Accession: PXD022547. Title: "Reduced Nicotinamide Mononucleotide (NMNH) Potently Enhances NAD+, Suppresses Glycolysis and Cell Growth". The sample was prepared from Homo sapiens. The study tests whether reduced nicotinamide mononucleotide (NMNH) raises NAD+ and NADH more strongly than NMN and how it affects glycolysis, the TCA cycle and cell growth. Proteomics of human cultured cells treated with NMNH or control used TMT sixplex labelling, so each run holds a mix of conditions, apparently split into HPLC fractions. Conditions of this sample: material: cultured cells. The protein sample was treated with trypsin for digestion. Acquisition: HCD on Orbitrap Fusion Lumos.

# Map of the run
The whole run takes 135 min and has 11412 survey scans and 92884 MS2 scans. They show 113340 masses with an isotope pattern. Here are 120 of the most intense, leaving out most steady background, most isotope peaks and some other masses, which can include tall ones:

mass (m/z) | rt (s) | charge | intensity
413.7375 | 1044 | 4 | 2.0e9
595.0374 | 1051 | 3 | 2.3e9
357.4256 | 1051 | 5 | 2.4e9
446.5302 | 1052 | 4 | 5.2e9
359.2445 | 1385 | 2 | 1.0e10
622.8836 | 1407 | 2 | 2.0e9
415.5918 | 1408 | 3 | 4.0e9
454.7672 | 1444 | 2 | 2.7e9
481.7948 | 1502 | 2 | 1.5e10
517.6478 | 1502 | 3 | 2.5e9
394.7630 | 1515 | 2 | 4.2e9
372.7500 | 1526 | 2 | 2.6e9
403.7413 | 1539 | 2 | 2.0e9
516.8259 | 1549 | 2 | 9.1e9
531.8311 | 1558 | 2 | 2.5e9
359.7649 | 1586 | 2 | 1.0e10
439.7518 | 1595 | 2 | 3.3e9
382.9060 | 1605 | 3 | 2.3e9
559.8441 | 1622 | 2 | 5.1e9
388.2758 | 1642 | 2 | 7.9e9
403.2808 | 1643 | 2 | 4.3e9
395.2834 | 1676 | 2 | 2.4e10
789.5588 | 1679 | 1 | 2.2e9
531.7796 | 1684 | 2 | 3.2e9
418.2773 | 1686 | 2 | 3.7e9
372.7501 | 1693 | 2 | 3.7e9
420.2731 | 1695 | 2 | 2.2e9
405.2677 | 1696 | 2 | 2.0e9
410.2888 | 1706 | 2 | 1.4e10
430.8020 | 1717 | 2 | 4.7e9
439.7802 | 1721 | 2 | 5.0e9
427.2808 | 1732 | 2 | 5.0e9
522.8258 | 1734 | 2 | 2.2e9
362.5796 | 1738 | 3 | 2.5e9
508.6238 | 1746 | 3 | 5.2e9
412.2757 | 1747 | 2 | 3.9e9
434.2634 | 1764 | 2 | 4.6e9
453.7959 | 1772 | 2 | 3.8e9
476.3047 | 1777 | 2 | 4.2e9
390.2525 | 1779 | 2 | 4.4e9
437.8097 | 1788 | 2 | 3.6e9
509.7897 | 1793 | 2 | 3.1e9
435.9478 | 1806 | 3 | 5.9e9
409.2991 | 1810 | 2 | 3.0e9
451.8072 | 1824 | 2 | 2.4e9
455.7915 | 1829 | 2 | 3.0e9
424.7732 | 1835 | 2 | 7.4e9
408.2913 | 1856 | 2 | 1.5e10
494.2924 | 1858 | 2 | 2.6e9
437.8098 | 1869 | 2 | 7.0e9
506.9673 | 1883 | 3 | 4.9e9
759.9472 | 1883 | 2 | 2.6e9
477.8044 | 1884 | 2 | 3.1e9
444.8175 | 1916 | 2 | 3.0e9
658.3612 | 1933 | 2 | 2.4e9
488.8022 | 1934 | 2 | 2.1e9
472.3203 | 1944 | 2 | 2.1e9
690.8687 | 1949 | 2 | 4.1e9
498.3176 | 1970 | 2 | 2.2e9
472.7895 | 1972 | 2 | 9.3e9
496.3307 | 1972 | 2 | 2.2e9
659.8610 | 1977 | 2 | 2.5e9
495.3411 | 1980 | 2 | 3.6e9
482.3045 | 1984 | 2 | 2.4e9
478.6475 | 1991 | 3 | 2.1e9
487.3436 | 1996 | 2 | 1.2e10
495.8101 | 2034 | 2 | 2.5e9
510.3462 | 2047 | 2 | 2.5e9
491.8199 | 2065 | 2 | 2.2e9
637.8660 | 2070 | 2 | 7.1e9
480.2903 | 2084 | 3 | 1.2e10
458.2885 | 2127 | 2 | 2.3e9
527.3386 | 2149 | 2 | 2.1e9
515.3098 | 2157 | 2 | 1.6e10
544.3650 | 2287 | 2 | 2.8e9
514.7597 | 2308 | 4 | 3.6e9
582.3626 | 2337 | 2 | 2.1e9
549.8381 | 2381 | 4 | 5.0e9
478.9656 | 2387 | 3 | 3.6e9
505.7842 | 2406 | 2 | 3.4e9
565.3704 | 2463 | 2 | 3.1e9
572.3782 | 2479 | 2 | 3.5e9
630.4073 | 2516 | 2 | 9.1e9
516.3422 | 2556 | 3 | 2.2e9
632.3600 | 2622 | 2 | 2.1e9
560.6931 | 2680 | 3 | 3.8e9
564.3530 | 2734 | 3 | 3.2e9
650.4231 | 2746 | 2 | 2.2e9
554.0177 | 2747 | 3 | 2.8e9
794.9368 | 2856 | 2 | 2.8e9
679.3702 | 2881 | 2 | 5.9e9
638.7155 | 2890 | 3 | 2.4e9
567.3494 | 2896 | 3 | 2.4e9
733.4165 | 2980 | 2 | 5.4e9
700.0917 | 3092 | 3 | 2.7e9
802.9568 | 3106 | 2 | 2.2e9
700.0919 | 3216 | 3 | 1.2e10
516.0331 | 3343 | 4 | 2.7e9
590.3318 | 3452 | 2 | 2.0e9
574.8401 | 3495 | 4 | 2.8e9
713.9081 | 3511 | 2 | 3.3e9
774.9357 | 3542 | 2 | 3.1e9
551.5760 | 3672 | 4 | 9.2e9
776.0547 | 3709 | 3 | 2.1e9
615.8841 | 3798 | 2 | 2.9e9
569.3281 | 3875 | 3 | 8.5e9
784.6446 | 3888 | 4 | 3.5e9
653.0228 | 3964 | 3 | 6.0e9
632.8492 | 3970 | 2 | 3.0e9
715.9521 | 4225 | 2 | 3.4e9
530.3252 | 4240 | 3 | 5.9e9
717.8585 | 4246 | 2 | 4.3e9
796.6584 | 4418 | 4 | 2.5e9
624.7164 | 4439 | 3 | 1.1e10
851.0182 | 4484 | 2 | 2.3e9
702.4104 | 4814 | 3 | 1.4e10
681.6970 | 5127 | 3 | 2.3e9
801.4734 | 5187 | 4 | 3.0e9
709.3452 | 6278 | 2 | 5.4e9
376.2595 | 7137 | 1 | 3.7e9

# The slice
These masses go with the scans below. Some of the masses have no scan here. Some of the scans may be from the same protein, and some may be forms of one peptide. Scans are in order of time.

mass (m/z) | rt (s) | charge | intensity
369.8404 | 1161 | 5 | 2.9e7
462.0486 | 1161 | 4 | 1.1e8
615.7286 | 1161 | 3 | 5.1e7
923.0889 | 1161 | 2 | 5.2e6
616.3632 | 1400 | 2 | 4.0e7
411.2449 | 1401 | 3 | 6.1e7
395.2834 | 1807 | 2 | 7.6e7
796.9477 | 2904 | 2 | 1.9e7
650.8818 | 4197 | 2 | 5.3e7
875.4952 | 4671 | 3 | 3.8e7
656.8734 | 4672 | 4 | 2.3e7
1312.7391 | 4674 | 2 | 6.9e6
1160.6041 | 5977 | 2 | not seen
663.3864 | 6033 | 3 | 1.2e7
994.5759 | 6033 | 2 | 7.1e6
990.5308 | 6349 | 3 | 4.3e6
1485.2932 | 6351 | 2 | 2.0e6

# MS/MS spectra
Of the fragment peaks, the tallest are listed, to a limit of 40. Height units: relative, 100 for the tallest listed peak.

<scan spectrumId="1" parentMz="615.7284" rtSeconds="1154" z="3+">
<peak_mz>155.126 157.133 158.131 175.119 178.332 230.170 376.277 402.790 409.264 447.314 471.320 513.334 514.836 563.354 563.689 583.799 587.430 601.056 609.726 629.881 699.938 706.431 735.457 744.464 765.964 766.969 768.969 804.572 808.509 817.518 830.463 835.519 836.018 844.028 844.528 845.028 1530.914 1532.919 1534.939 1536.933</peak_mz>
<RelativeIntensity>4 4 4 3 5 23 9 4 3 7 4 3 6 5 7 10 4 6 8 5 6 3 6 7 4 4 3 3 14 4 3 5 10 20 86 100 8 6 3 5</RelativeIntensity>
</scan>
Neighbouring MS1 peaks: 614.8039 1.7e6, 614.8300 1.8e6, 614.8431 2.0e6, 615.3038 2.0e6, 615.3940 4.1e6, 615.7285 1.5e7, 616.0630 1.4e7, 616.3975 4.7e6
Sequence: [TMT6plex]-K[TMT6plex]TESHK[TMT6plex]AK[TMT6plex]
Confidence: almost certain, 99%
Fragment annotation: [(230.170, "tag ion"), (376.277, "y(1)"), (402.790, "y(3)^2"), (409.264, "b(3)^2"), (447.314, "y(2)"), (471.320, "y(4)^2"), (514.836, "y(5)^2"), (587.430, "b(1)"), (609.726, "p-H2O^3"), (629.881, "y(7)^2"), (699.938, "b(6)^2"), (735.457, "b(7)^2"), (804.572, "y(3)"), (817.518, "b(3)")]

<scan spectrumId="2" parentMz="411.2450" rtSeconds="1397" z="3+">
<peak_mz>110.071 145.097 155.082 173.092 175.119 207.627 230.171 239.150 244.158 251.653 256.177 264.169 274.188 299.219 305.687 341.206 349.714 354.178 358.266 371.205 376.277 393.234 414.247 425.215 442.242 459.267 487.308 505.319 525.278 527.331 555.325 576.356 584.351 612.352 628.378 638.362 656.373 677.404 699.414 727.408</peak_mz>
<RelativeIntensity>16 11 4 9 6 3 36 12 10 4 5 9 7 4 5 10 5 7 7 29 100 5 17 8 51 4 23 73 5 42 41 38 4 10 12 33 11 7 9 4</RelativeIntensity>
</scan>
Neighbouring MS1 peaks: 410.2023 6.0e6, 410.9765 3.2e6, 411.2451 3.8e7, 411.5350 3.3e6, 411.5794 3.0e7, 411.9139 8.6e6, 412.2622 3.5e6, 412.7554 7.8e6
Sequence: VRDALTAEK[TMT6plex]
Confidence: almost certain, 99%
Fragment annotation: [(145.097, "int TA-CO"), (155.082, "int TA-H2O"), (173.092, "int TA"), (230.171, "tag ion"), (239.150, "b(2)-NH3"), (244.158, "y(2)-H2O^2"), (256.177, "b(2)"), (354.178, "b(3)-NH3"), (358.266, "y(1)-H2O"), (371.205, "b(3)"), (376.277, "y(1)"), (414.247, "a(4)"), (425.215, "b(4)-NH3"), (442.242, "b(4)"), (487.308, "y(2)-H2O"), (505.319, "y(2)"), (527.331, "a(5)"), (555.325, "b(5)"), (576.356, "y(3)"), (628.378, "a(6)"), (638.362, "b(6)-H2O"), (656.373, "b(6)"), (677.404, "y(4)"), (699.414, "a(7)"), (727.408, "b(7)")]

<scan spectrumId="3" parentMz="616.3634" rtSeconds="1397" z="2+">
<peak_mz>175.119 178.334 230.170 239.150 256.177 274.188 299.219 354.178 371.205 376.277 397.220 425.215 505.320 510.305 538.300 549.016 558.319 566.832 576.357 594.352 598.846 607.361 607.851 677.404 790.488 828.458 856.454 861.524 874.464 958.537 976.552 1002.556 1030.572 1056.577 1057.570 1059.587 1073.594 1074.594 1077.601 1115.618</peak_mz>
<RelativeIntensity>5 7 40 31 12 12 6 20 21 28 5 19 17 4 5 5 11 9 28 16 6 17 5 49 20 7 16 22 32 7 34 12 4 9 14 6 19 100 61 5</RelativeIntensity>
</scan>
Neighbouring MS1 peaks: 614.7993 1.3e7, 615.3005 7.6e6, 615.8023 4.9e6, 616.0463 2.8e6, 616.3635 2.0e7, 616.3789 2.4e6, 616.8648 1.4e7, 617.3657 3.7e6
Same neutral mass as scan 2, in a different charge state and at about the same time. Recurring here: scan 2's b(2), b(3), y(1), y(2), y(3) and y(4).
Sequence: VRDALTAEK[TMT6plex]
Confidence: almost certain, 99%
Fragment annotation: [(230.170, "tag ion"), (239.150, "b(2)-NH3"), (256.177, "b(2)"), (354.178, "b(3)-NH3"), (371.205, "b(3)"), (376.277, "y(1)"), (425.215, "b(4)-NH3"), (505.320, "y(2)"), (538.300, "b(5)-NH3"), (558.319, "y(8)-NH3^2"), (566.832, "y(8)^2"), (576.357, "y(3)"), (607.361, "p-H2O^2"), (607.851, "p-NH3^2"), (677.404, "y(4)"), (790.488, "y(5)"), (828.458, "a(8)"), (856.454, "b(8)"), (861.524, "y(6)"), (958.537, "y(7)-H2O"), (976.552, "y(7)"), (1115.618, "y(8)-NH3")]

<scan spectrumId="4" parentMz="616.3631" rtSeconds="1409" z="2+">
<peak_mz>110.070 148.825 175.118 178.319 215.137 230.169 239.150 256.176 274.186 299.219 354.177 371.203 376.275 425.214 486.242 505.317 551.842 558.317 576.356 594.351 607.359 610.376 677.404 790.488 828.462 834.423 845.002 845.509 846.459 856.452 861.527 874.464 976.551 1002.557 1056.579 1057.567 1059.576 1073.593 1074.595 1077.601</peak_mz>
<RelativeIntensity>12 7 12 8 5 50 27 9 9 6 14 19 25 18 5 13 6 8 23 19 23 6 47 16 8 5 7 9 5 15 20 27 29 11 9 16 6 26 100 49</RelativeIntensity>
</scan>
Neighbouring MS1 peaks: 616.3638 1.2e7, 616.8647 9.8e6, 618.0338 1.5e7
Same precursor as scan 3 and at about the same time. The peaks in common include that scan's b(8), y(1), y(2), y(3), y(4), y(5), y(6) and y(7).
Sequence: VRDALTAEK[TMT6plex]
Confidence: almost certain, 99%
Fragment annotation: [(215.137, "int LT"), (230.169, "tag ion"), (239.150, "b(2)-NH3"), (256.176, "b(2)"), (354.177, "b(3)-NH3"), (371.203, "b(3)"), (376.275, "y(1)"), (425.214, "b(4)-NH3"), (505.317, "y(2)"), (558.317, "y(8)-NH3^2"), (576.356, "y(3)"), (607.359, "p-H2O^2"), (677.404, "y(4)"), (790.488, "y(5)"), (828.462, "a(8)"), (856.452, "b(8)"), (861.527, "y(6)"), (976.551, "y(7)")]

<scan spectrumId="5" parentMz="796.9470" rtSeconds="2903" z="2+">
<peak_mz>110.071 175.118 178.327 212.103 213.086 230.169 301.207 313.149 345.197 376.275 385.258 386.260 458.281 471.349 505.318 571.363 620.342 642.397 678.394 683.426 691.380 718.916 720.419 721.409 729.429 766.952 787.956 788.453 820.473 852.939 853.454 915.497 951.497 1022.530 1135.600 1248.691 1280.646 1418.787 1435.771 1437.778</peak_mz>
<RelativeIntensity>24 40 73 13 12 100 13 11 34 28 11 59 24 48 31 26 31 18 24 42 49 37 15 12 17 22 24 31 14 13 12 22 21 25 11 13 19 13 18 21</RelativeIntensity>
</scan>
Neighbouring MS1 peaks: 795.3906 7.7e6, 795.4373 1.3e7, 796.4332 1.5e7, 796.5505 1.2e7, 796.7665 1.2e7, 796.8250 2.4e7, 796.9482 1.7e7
Sequence: [TMT6plex]-DILASADTGSGK[TMT6plex]
Confidence: almost certain, 99%
Fragment annotation: [(230.169, "tag ion"), (345.197, "b(1)"), (376.275, "y(1)"), (458.281, "b(2)"), (571.363, "b(3)"), (642.397, "b(4)"), (678.394, "y(5)"), (729.429, "b(5)"), (787.956, "p-H2O^2"), (788.453, "p-H2O^2 isotope"), (915.497, "b(7)"), (951.497, "y(8)"), (1022.530, "y(9)"), (1135.600, "y(10)"), (1248.691, "y(11)")]

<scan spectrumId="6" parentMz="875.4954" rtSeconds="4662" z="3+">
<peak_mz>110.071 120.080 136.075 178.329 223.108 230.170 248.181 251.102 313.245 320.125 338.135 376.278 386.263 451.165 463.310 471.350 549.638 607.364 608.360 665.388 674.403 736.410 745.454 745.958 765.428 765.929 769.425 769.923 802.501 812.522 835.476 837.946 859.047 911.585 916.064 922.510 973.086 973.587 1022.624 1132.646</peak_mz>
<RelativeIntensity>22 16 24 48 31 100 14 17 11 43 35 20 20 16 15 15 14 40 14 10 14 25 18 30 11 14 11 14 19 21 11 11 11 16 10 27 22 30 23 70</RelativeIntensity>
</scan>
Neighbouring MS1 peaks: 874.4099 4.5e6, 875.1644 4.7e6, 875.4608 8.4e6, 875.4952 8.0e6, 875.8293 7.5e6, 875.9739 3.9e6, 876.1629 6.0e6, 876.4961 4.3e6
Sequence: SYSMIVNNLLK[TMT6plex]PISVEGSSK[TMT6plex]
Confidence: almost certain, 99%
Fragment annotation: [(136.075, "immonium Y"), (223.108, "a(2)"), (230.170, "tag ion"), (251.102, "b(2)"), (320.125, "b(3)-H2O"), (338.135, "b(3)"), (376.278, "y(1)"), (451.165, "b(4)-H2O"), (463.310, "y(2)"), (471.350, "int LK[TMT6plex]"), (607.364, "y(4)"), (736.410, "y(5)"), (745.454, "y(10)^2"), (745.958, "y(10)^2 isotope"), (835.476, "y(6)"), (922.510, "y(7)"), (1132.646, "y(9)")]

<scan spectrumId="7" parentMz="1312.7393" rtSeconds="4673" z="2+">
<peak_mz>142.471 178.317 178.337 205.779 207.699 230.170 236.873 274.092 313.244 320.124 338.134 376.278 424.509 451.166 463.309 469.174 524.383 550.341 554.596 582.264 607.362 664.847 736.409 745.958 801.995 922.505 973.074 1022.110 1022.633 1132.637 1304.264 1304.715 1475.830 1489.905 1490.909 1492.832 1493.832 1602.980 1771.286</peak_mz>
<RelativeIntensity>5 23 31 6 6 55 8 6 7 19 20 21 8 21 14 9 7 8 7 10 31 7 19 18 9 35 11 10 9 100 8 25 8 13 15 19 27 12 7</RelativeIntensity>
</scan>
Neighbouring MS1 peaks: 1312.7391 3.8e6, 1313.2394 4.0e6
The same neutral mass as scan 6, in a different charge state and at about the same time. Recurring here: that scan's b(3), y(1), y(2), y(4), y(5), y(7) and y(9).
Sequence: SYSMIVNNLLK[TMT6plex]PISVEGSSK[TMT6plex]
Confidence: almost certain, 99%
Fragment annotation: [(230.170, "tag ion"), (320.124, "b(3)-H2O"), (338.134, "b(3)"), (376.278, "y(1)"), (451.166, "b(4)-H2O"), (463.309, "y(2)"), (469.174, "b(4)"), (550.341, "y(3)"), (582.264, "b(5)"), (607.362, "y(4)"), (736.409, "y(5)"), (801.995, "y(11)^2"), (922.505, "y(7)"), (1022.110, "y(15)^2"), (1132.637, "y(9)"), (1475.830, "b(11)-NH3"), (1489.905, "y(10)"), (1490.909, "y(10) isotope"), (1492.832, "b(11)"), (1493.832, "b(11) isotope"), (1602.980, "y(11)")]

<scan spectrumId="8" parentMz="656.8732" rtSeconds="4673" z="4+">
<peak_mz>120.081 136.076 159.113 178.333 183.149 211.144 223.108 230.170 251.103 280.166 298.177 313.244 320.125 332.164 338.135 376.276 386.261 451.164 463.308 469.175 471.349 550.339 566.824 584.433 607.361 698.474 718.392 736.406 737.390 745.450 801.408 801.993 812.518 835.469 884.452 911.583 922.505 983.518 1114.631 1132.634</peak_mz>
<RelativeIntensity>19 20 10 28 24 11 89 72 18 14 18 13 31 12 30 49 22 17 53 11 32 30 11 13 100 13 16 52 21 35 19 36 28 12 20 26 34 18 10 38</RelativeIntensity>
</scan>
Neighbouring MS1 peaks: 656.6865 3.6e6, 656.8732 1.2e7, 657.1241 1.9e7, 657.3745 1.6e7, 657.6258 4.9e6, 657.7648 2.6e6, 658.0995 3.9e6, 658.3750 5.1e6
Same neutral mass as scan 7, at another charge and at about the same time. Recurring here: scan 7's y(1), y(2), y(3), y(4), y(5), y(7), y(9) and y(11)^2.
Sequence: SYSMIVNNLLK[TMT6plex]PISVEGSSK[TMT6plex]
Confidence: almost certain, 99%
Fragment annotation: [(136.076, "immonium Y"), (183.149, "int PI-CO"), (211.144, "int PI"), (223.108, "a(2)"), (230.170, "tag ion"), (251.103, "b(2)"), (280.166, "int PIS-H2O"), (298.177, "int PIS"), (320.125, "b(3)-H2O"), (332.164, "int SMI"), (338.135, "b(3)"), (376.276, "y(1)"), (451.164, "b(4)-H2O"), (463.308, "y(2)"), (469.175, "b(4)"), (471.349, "int LK[TMT6plex]"), (550.339, "y(3)"), (566.824, "y(9)^2"), (584.433, "int LLK[TMT6plex]"), (607.361, "y(4)"), (698.474, "int NLLK[TMT6plex]"), (718.392, "y(5)-H2O"), (736.406, "y(5)"), (745.450, "y(10)^2"), (801.993, "y(11)^2"), (835.469, "y(6)"), (922.505, "y(7)"), (1114.631, "y(9)-H2O"), (1132.634, "y(9)")]

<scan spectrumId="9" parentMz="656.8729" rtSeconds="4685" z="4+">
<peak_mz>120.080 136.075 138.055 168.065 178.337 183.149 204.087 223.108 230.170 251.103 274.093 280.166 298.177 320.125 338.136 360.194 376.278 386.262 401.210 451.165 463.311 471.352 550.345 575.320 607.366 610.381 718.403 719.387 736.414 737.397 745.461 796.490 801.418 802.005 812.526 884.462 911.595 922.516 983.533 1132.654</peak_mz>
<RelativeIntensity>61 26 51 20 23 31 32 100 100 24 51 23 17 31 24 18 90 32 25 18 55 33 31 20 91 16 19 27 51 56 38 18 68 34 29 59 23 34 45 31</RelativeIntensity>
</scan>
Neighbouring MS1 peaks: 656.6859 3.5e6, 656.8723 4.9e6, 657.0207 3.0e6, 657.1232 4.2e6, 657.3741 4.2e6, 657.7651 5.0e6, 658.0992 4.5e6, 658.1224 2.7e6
The same precursor as scan 8 and at about the same time. Shared peaks include that scan's y(2), y(3), y(4), y(5), y(7), y(9), y(10)^2 and y(11)^2.
Sequence: SYSMIVNNLLK[TMT6plex]PISVEGSSK[TMT6plex]
Confidence: almost certain, 99%
Fragment annotation: [(136.075, "immonium Y"), (223.108, "a(2)"), (230.170, "tag ion"), (251.103, "b(2)"), (280.166, "int PIS-H2O"), (298.177, "int PIS"), (320.125, "b(3)-H2O"), (338.136, "b(3)"), (360.194, "y(5)-NH3^2"), (376.278, "y(1)"), (451.165, "b(4)-H2O"), (463.311, "y(2)"), (471.352, "int LK[TMT6plex]"), (550.345, "y(3)"), (607.366, "y(4)"), (718.403, "y(5)-H2O"), (719.387, "y(5)-NH3"), (736.414, "y(5)"), (745.461, "y(10)^2"), (802.005, "y(11)^2"), (922.516, "y(7)"), (1132.654, "y(9)")]

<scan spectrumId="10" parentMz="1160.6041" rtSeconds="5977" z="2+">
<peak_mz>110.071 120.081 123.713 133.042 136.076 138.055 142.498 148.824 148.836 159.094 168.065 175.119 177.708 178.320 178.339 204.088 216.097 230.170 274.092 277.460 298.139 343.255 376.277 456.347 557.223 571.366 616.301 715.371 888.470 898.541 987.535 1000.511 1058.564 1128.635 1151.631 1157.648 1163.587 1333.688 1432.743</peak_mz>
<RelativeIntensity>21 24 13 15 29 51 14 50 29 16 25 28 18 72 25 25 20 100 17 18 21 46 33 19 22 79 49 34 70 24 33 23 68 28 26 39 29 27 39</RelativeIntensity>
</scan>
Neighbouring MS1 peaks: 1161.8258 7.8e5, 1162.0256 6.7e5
Sequence: [TMT6plex]-LLDMADVAVYGVEVPGTEGR
Confidence: almost certain, 99%
Fragment annotation: [(136.076, "immonium Y"), (175.119, "y(1)"), (230.170, "tag ion"), (343.255, "b(1)"), (456.347, "b(2)"), (571.366, "b(3)"), (616.301, "y(6)"), (715.371, "y(7)"), (888.470, "b(6)"), (987.535, "b(7)"), (1000.511, "y(10)"), (1058.564, "b(8)"), (1157.648, "b(9)"), (1163.587, "y(11)"), (1333.688, "y(13)"), (1432.743, "y(14)")]

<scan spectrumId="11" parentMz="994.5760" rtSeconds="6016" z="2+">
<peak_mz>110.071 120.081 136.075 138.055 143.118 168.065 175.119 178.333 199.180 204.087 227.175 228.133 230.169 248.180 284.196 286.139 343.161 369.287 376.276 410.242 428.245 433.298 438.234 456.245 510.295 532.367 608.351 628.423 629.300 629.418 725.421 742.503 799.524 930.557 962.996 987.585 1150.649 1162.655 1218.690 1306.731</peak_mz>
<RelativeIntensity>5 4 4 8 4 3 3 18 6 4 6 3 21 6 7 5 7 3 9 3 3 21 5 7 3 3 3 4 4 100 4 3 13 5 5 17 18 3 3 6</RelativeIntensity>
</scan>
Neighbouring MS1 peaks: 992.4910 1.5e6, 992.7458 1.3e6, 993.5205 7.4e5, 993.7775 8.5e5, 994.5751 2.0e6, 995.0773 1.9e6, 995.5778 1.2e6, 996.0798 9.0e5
Sequence: ILGLGDLGVYGMGIPVGK[TMT6plex]
Confidence: almost certain, 99%
Fragment annotation: [(136.075, "immonium Y"), (199.180, "a(2)"), (227.175, "b(2)"), (228.133, "int GLG"), (230.169, "tag ion"), (284.196, "b(3)"), (286.139, "int LGD"), (343.161, "int GLGD"), (376.276, "y(1)"), (433.298, "y(2)"), (532.367, "y(3)"), (629.418, "y(4)"), (742.503, "y(5)"), (799.524, "y(6)"), (930.557, "y(7)"), (987.585, "y(8)"), (1150.649, "y(9)"), (1306.731, "y(11)")]

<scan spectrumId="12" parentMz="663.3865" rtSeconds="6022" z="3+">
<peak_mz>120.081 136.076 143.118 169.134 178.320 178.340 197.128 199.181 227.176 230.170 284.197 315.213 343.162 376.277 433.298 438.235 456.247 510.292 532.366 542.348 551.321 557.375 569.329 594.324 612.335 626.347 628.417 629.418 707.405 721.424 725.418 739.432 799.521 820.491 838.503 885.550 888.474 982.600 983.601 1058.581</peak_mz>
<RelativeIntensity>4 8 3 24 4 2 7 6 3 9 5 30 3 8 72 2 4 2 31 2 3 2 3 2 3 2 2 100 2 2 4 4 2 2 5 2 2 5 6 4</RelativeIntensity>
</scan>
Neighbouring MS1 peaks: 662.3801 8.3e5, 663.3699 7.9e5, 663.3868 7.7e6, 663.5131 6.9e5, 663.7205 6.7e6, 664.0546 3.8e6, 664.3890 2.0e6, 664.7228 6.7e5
The same neutral mass as scan 11, in a different charge state and at about the same time. Shared peaks include scan 11's b(2), b(3), y(1), y(2), y(3), y(4) and y(6).
Sequence: ILGLGDLGVYGMGIPVGK[TMT6plex]
Confidence: almost certain, 99%
Fragment annotation: [(136.076, "immonium Y"), (169.134, "int PV-CO"), (197.128, "int PV"), (199.181, "a(2)"), (227.176, "b(2)"), (230.170, "tag ion"), (284.197, "b(3)"), (315.213, "y(4)^2"), (343.162, "int GLGD"), (376.277, "y(1)"), (433.298, "y(2)"), (532.366, "y(3)"), (551.321, "b(6)-H2O"), (569.329, "b(6)"), (629.418, "y(4)"), (721.424, "b(8)-H2O"), (739.432, "b(8)"), (799.521, "y(6)"), (820.491, "b(9)-H2O"), (838.503, "b(9)"), (1058.581, "b(11)")]

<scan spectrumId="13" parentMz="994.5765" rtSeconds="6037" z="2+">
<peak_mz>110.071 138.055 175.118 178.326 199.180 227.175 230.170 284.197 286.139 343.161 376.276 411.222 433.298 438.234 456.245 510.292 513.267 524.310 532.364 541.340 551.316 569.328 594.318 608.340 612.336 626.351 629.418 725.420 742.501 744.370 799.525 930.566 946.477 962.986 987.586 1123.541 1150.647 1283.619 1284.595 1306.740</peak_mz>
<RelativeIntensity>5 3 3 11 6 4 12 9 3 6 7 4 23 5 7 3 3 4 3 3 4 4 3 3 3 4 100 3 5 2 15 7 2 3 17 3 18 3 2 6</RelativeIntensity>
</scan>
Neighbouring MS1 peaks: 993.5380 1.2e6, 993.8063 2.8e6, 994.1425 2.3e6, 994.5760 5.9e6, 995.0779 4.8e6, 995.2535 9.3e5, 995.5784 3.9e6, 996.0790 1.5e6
The same neutral mass as scan 12, in a different charge state and at about the same time. The peaks in common include scan 12's b(2), b(3), b(6), y(1), y(2), y(3), y(4) and y(6).
Sequence: ILGLGDLGVYGMGIPVGK[TMT6plex]
Confidence: almost certain, 99%
Fragment annotation: [(199.180, "a(2)"), (227.175, "b(2)"), (230.170, "tag ion"), (284.197, "b(3)"), (286.139, "int LGD"), (343.161, "int GLGD"), (376.276, "y(1)"), (433.298, "y(2)"), (532.364, "y(3)"), (551.316, "b(6)-H2O"), (569.328, "b(6)"), (629.418, "y(4)"), (742.501, "y(5)"), (799.525, "y(6)"), (930.566, "y(7)"), (987.586, "y(8)"), (1150.647, "y(9)"), (1306.740, "y(11)")]

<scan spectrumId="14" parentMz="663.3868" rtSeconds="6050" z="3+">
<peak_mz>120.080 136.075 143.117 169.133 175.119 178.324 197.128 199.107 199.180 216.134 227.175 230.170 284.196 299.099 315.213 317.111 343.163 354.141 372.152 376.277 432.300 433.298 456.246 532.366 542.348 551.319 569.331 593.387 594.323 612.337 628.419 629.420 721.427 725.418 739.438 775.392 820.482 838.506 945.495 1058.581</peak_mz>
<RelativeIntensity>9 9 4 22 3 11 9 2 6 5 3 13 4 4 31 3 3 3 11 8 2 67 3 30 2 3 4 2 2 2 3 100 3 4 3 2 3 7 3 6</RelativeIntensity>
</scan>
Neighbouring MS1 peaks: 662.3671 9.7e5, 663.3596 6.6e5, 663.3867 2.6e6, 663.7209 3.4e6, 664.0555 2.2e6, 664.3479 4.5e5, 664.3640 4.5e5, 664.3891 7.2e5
Same neutral mass as scan 13, at another charge and at about the same time. Recurring here: scan 13's b(2), b(3), b(6), y(1), y(2), y(3) and y(4).
Sequence: ILGLGDLGVYGMGIPVGK[TMT6plex]
Confidence: almost certain, 99%
Fragment annotation: [(136.075, "immonium Y"), (169.133, "int PV-CO"), (197.128, "int PV"), (199.180, "a(2)"), (227.175, "b(2)"), (230.170, "tag ion"), (284.196, "b(3)"), (315.213, "y(4)^2"), (343.163, "int GLGD"), (376.277, "y(1)"), (433.298, "y(2)"), (532.366, "y(3)"), (551.319, "b(6)-H2O"), (569.331, "b(6)"), (629.420, "y(4)"), (721.427, "b(8)-H2O"), (739.438, "b(8)"), (838.506, "b(9)"), (1058.581, "b(11)")]

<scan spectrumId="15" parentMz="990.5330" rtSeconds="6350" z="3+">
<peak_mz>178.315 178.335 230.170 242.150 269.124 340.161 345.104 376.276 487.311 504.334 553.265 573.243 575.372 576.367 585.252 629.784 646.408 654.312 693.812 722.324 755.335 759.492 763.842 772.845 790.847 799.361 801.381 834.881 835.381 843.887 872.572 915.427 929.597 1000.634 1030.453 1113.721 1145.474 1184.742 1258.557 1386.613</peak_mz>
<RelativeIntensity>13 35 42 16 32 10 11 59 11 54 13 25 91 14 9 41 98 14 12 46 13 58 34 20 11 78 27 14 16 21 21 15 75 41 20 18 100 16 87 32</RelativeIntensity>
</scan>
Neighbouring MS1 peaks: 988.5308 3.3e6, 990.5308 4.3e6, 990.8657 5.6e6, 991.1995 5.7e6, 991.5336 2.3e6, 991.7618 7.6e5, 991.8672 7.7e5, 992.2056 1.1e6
Sequence: [TMT6plex]-YC[Carbamidomethyl]TFNDDIQGTAAVALAGLLAAQK[TMT6plex]
Confidence: almost certain, 99%
Fragment annotation: [(230.170, "tag ion"), (242.150, "int IQ"), (345.104, "int NDD"), (376.276, "y(1)"), (487.311, "y(2)-NH3"), (504.334, "y(2)"), (553.265, "b(2)"), (575.372, "y(3)"), (646.408, "y(4)"), (654.312, "b(3)"), (759.492, "y(5)"), (801.381, "b(4)"), (872.572, "y(6)"), (915.427, "b(5)"), (929.597, "y(7)"), (1000.634, "y(8)"), (1030.453, "b(6)"), (1113.721, "y(9)"), (1145.474, "b(7)"), (1258.557, "b(8)"), (1386.613, "b(9)")]

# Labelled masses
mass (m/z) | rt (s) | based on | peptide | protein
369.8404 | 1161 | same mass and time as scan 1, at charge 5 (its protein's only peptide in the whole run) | [TMT6plex]-K[TMT6plex]TESHK[TMT6plex]AK[TMT6plex] | H2AC20 (rests on one peptide)
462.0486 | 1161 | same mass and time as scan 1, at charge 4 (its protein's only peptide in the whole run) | [TMT6plex]-K[TMT6plex]TESHK[TMT6plex]AK[TMT6plex] | H2AC20 (rests on one peptide)
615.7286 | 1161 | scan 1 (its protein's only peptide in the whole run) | [TMT6plex]-K[TMT6plex]TESHK[TMT6plex]AK[TMT6plex] | H2AC20 (rests on one peptide)
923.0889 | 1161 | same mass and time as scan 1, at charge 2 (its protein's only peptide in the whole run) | [TMT6plex]-K[TMT6plex]TESHK[TMT6plex]AK[TMT6plex] | H2AC20 (rests on one peptide)
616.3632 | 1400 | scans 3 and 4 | VRDALTAEK[TMT6plex] | CACYBP
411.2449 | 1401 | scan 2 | VRDALTAEK[TMT6plex] | CACYBP
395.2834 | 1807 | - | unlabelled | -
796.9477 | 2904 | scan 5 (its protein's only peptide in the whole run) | [TMT6plex]-DILASADTGSGK[TMT6plex] | DDX59 (rests on one peptide)
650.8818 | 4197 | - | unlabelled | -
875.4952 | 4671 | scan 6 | SYSMIVNNLLK[TMT6plex]PISVEGSSK[TMT6plex] | CACYBP
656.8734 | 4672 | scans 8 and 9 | SYSMIVNNLLK[TMT6plex]PISVEGSSK[TMT6plex] | CACYBP
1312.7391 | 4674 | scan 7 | SYSMIVNNLLK[TMT6plex]PISVEGSSK[TMT6plex] | CACYBP
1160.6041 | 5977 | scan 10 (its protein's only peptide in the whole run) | [TMT6plex]-LLDMADVAVYGVEVPGTEGR | SLC27A4 (rests on one peptide)
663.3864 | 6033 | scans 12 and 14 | ILGLGDLGVYGMGIPVGK[TMT6plex] | ME2
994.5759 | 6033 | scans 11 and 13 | ILGLGDLGVYGMGIPVGK[TMT6plex] | ME2
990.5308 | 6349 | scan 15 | [TMT6plex]-YC[Carbamidomethyl]TFNDDIQGTAAVALAGLLAAQK[TMT6plex] | ME2
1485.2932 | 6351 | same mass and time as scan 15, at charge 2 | [TMT6plex]-YC[Carbamidomethyl]TFNDDIQGTAAVALAGLLAAQK[TMT6plex] | ME2

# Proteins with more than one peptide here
- Scans 2, 3, 4, 6, 7, 8 and 9: 2 peptides of Calcyclin-binding protein (CACYBP, Q9HB71). These scans cover residues 25-33 and 124-143 of its 228 residues.
- Scans 11, 12, 13, 14 and 15: 2 peptides of NAD-dependent malic enzyme, mitochondrial (ME2, P23368). These scans cover residues 166-183 and 273-296 of its 584 residues.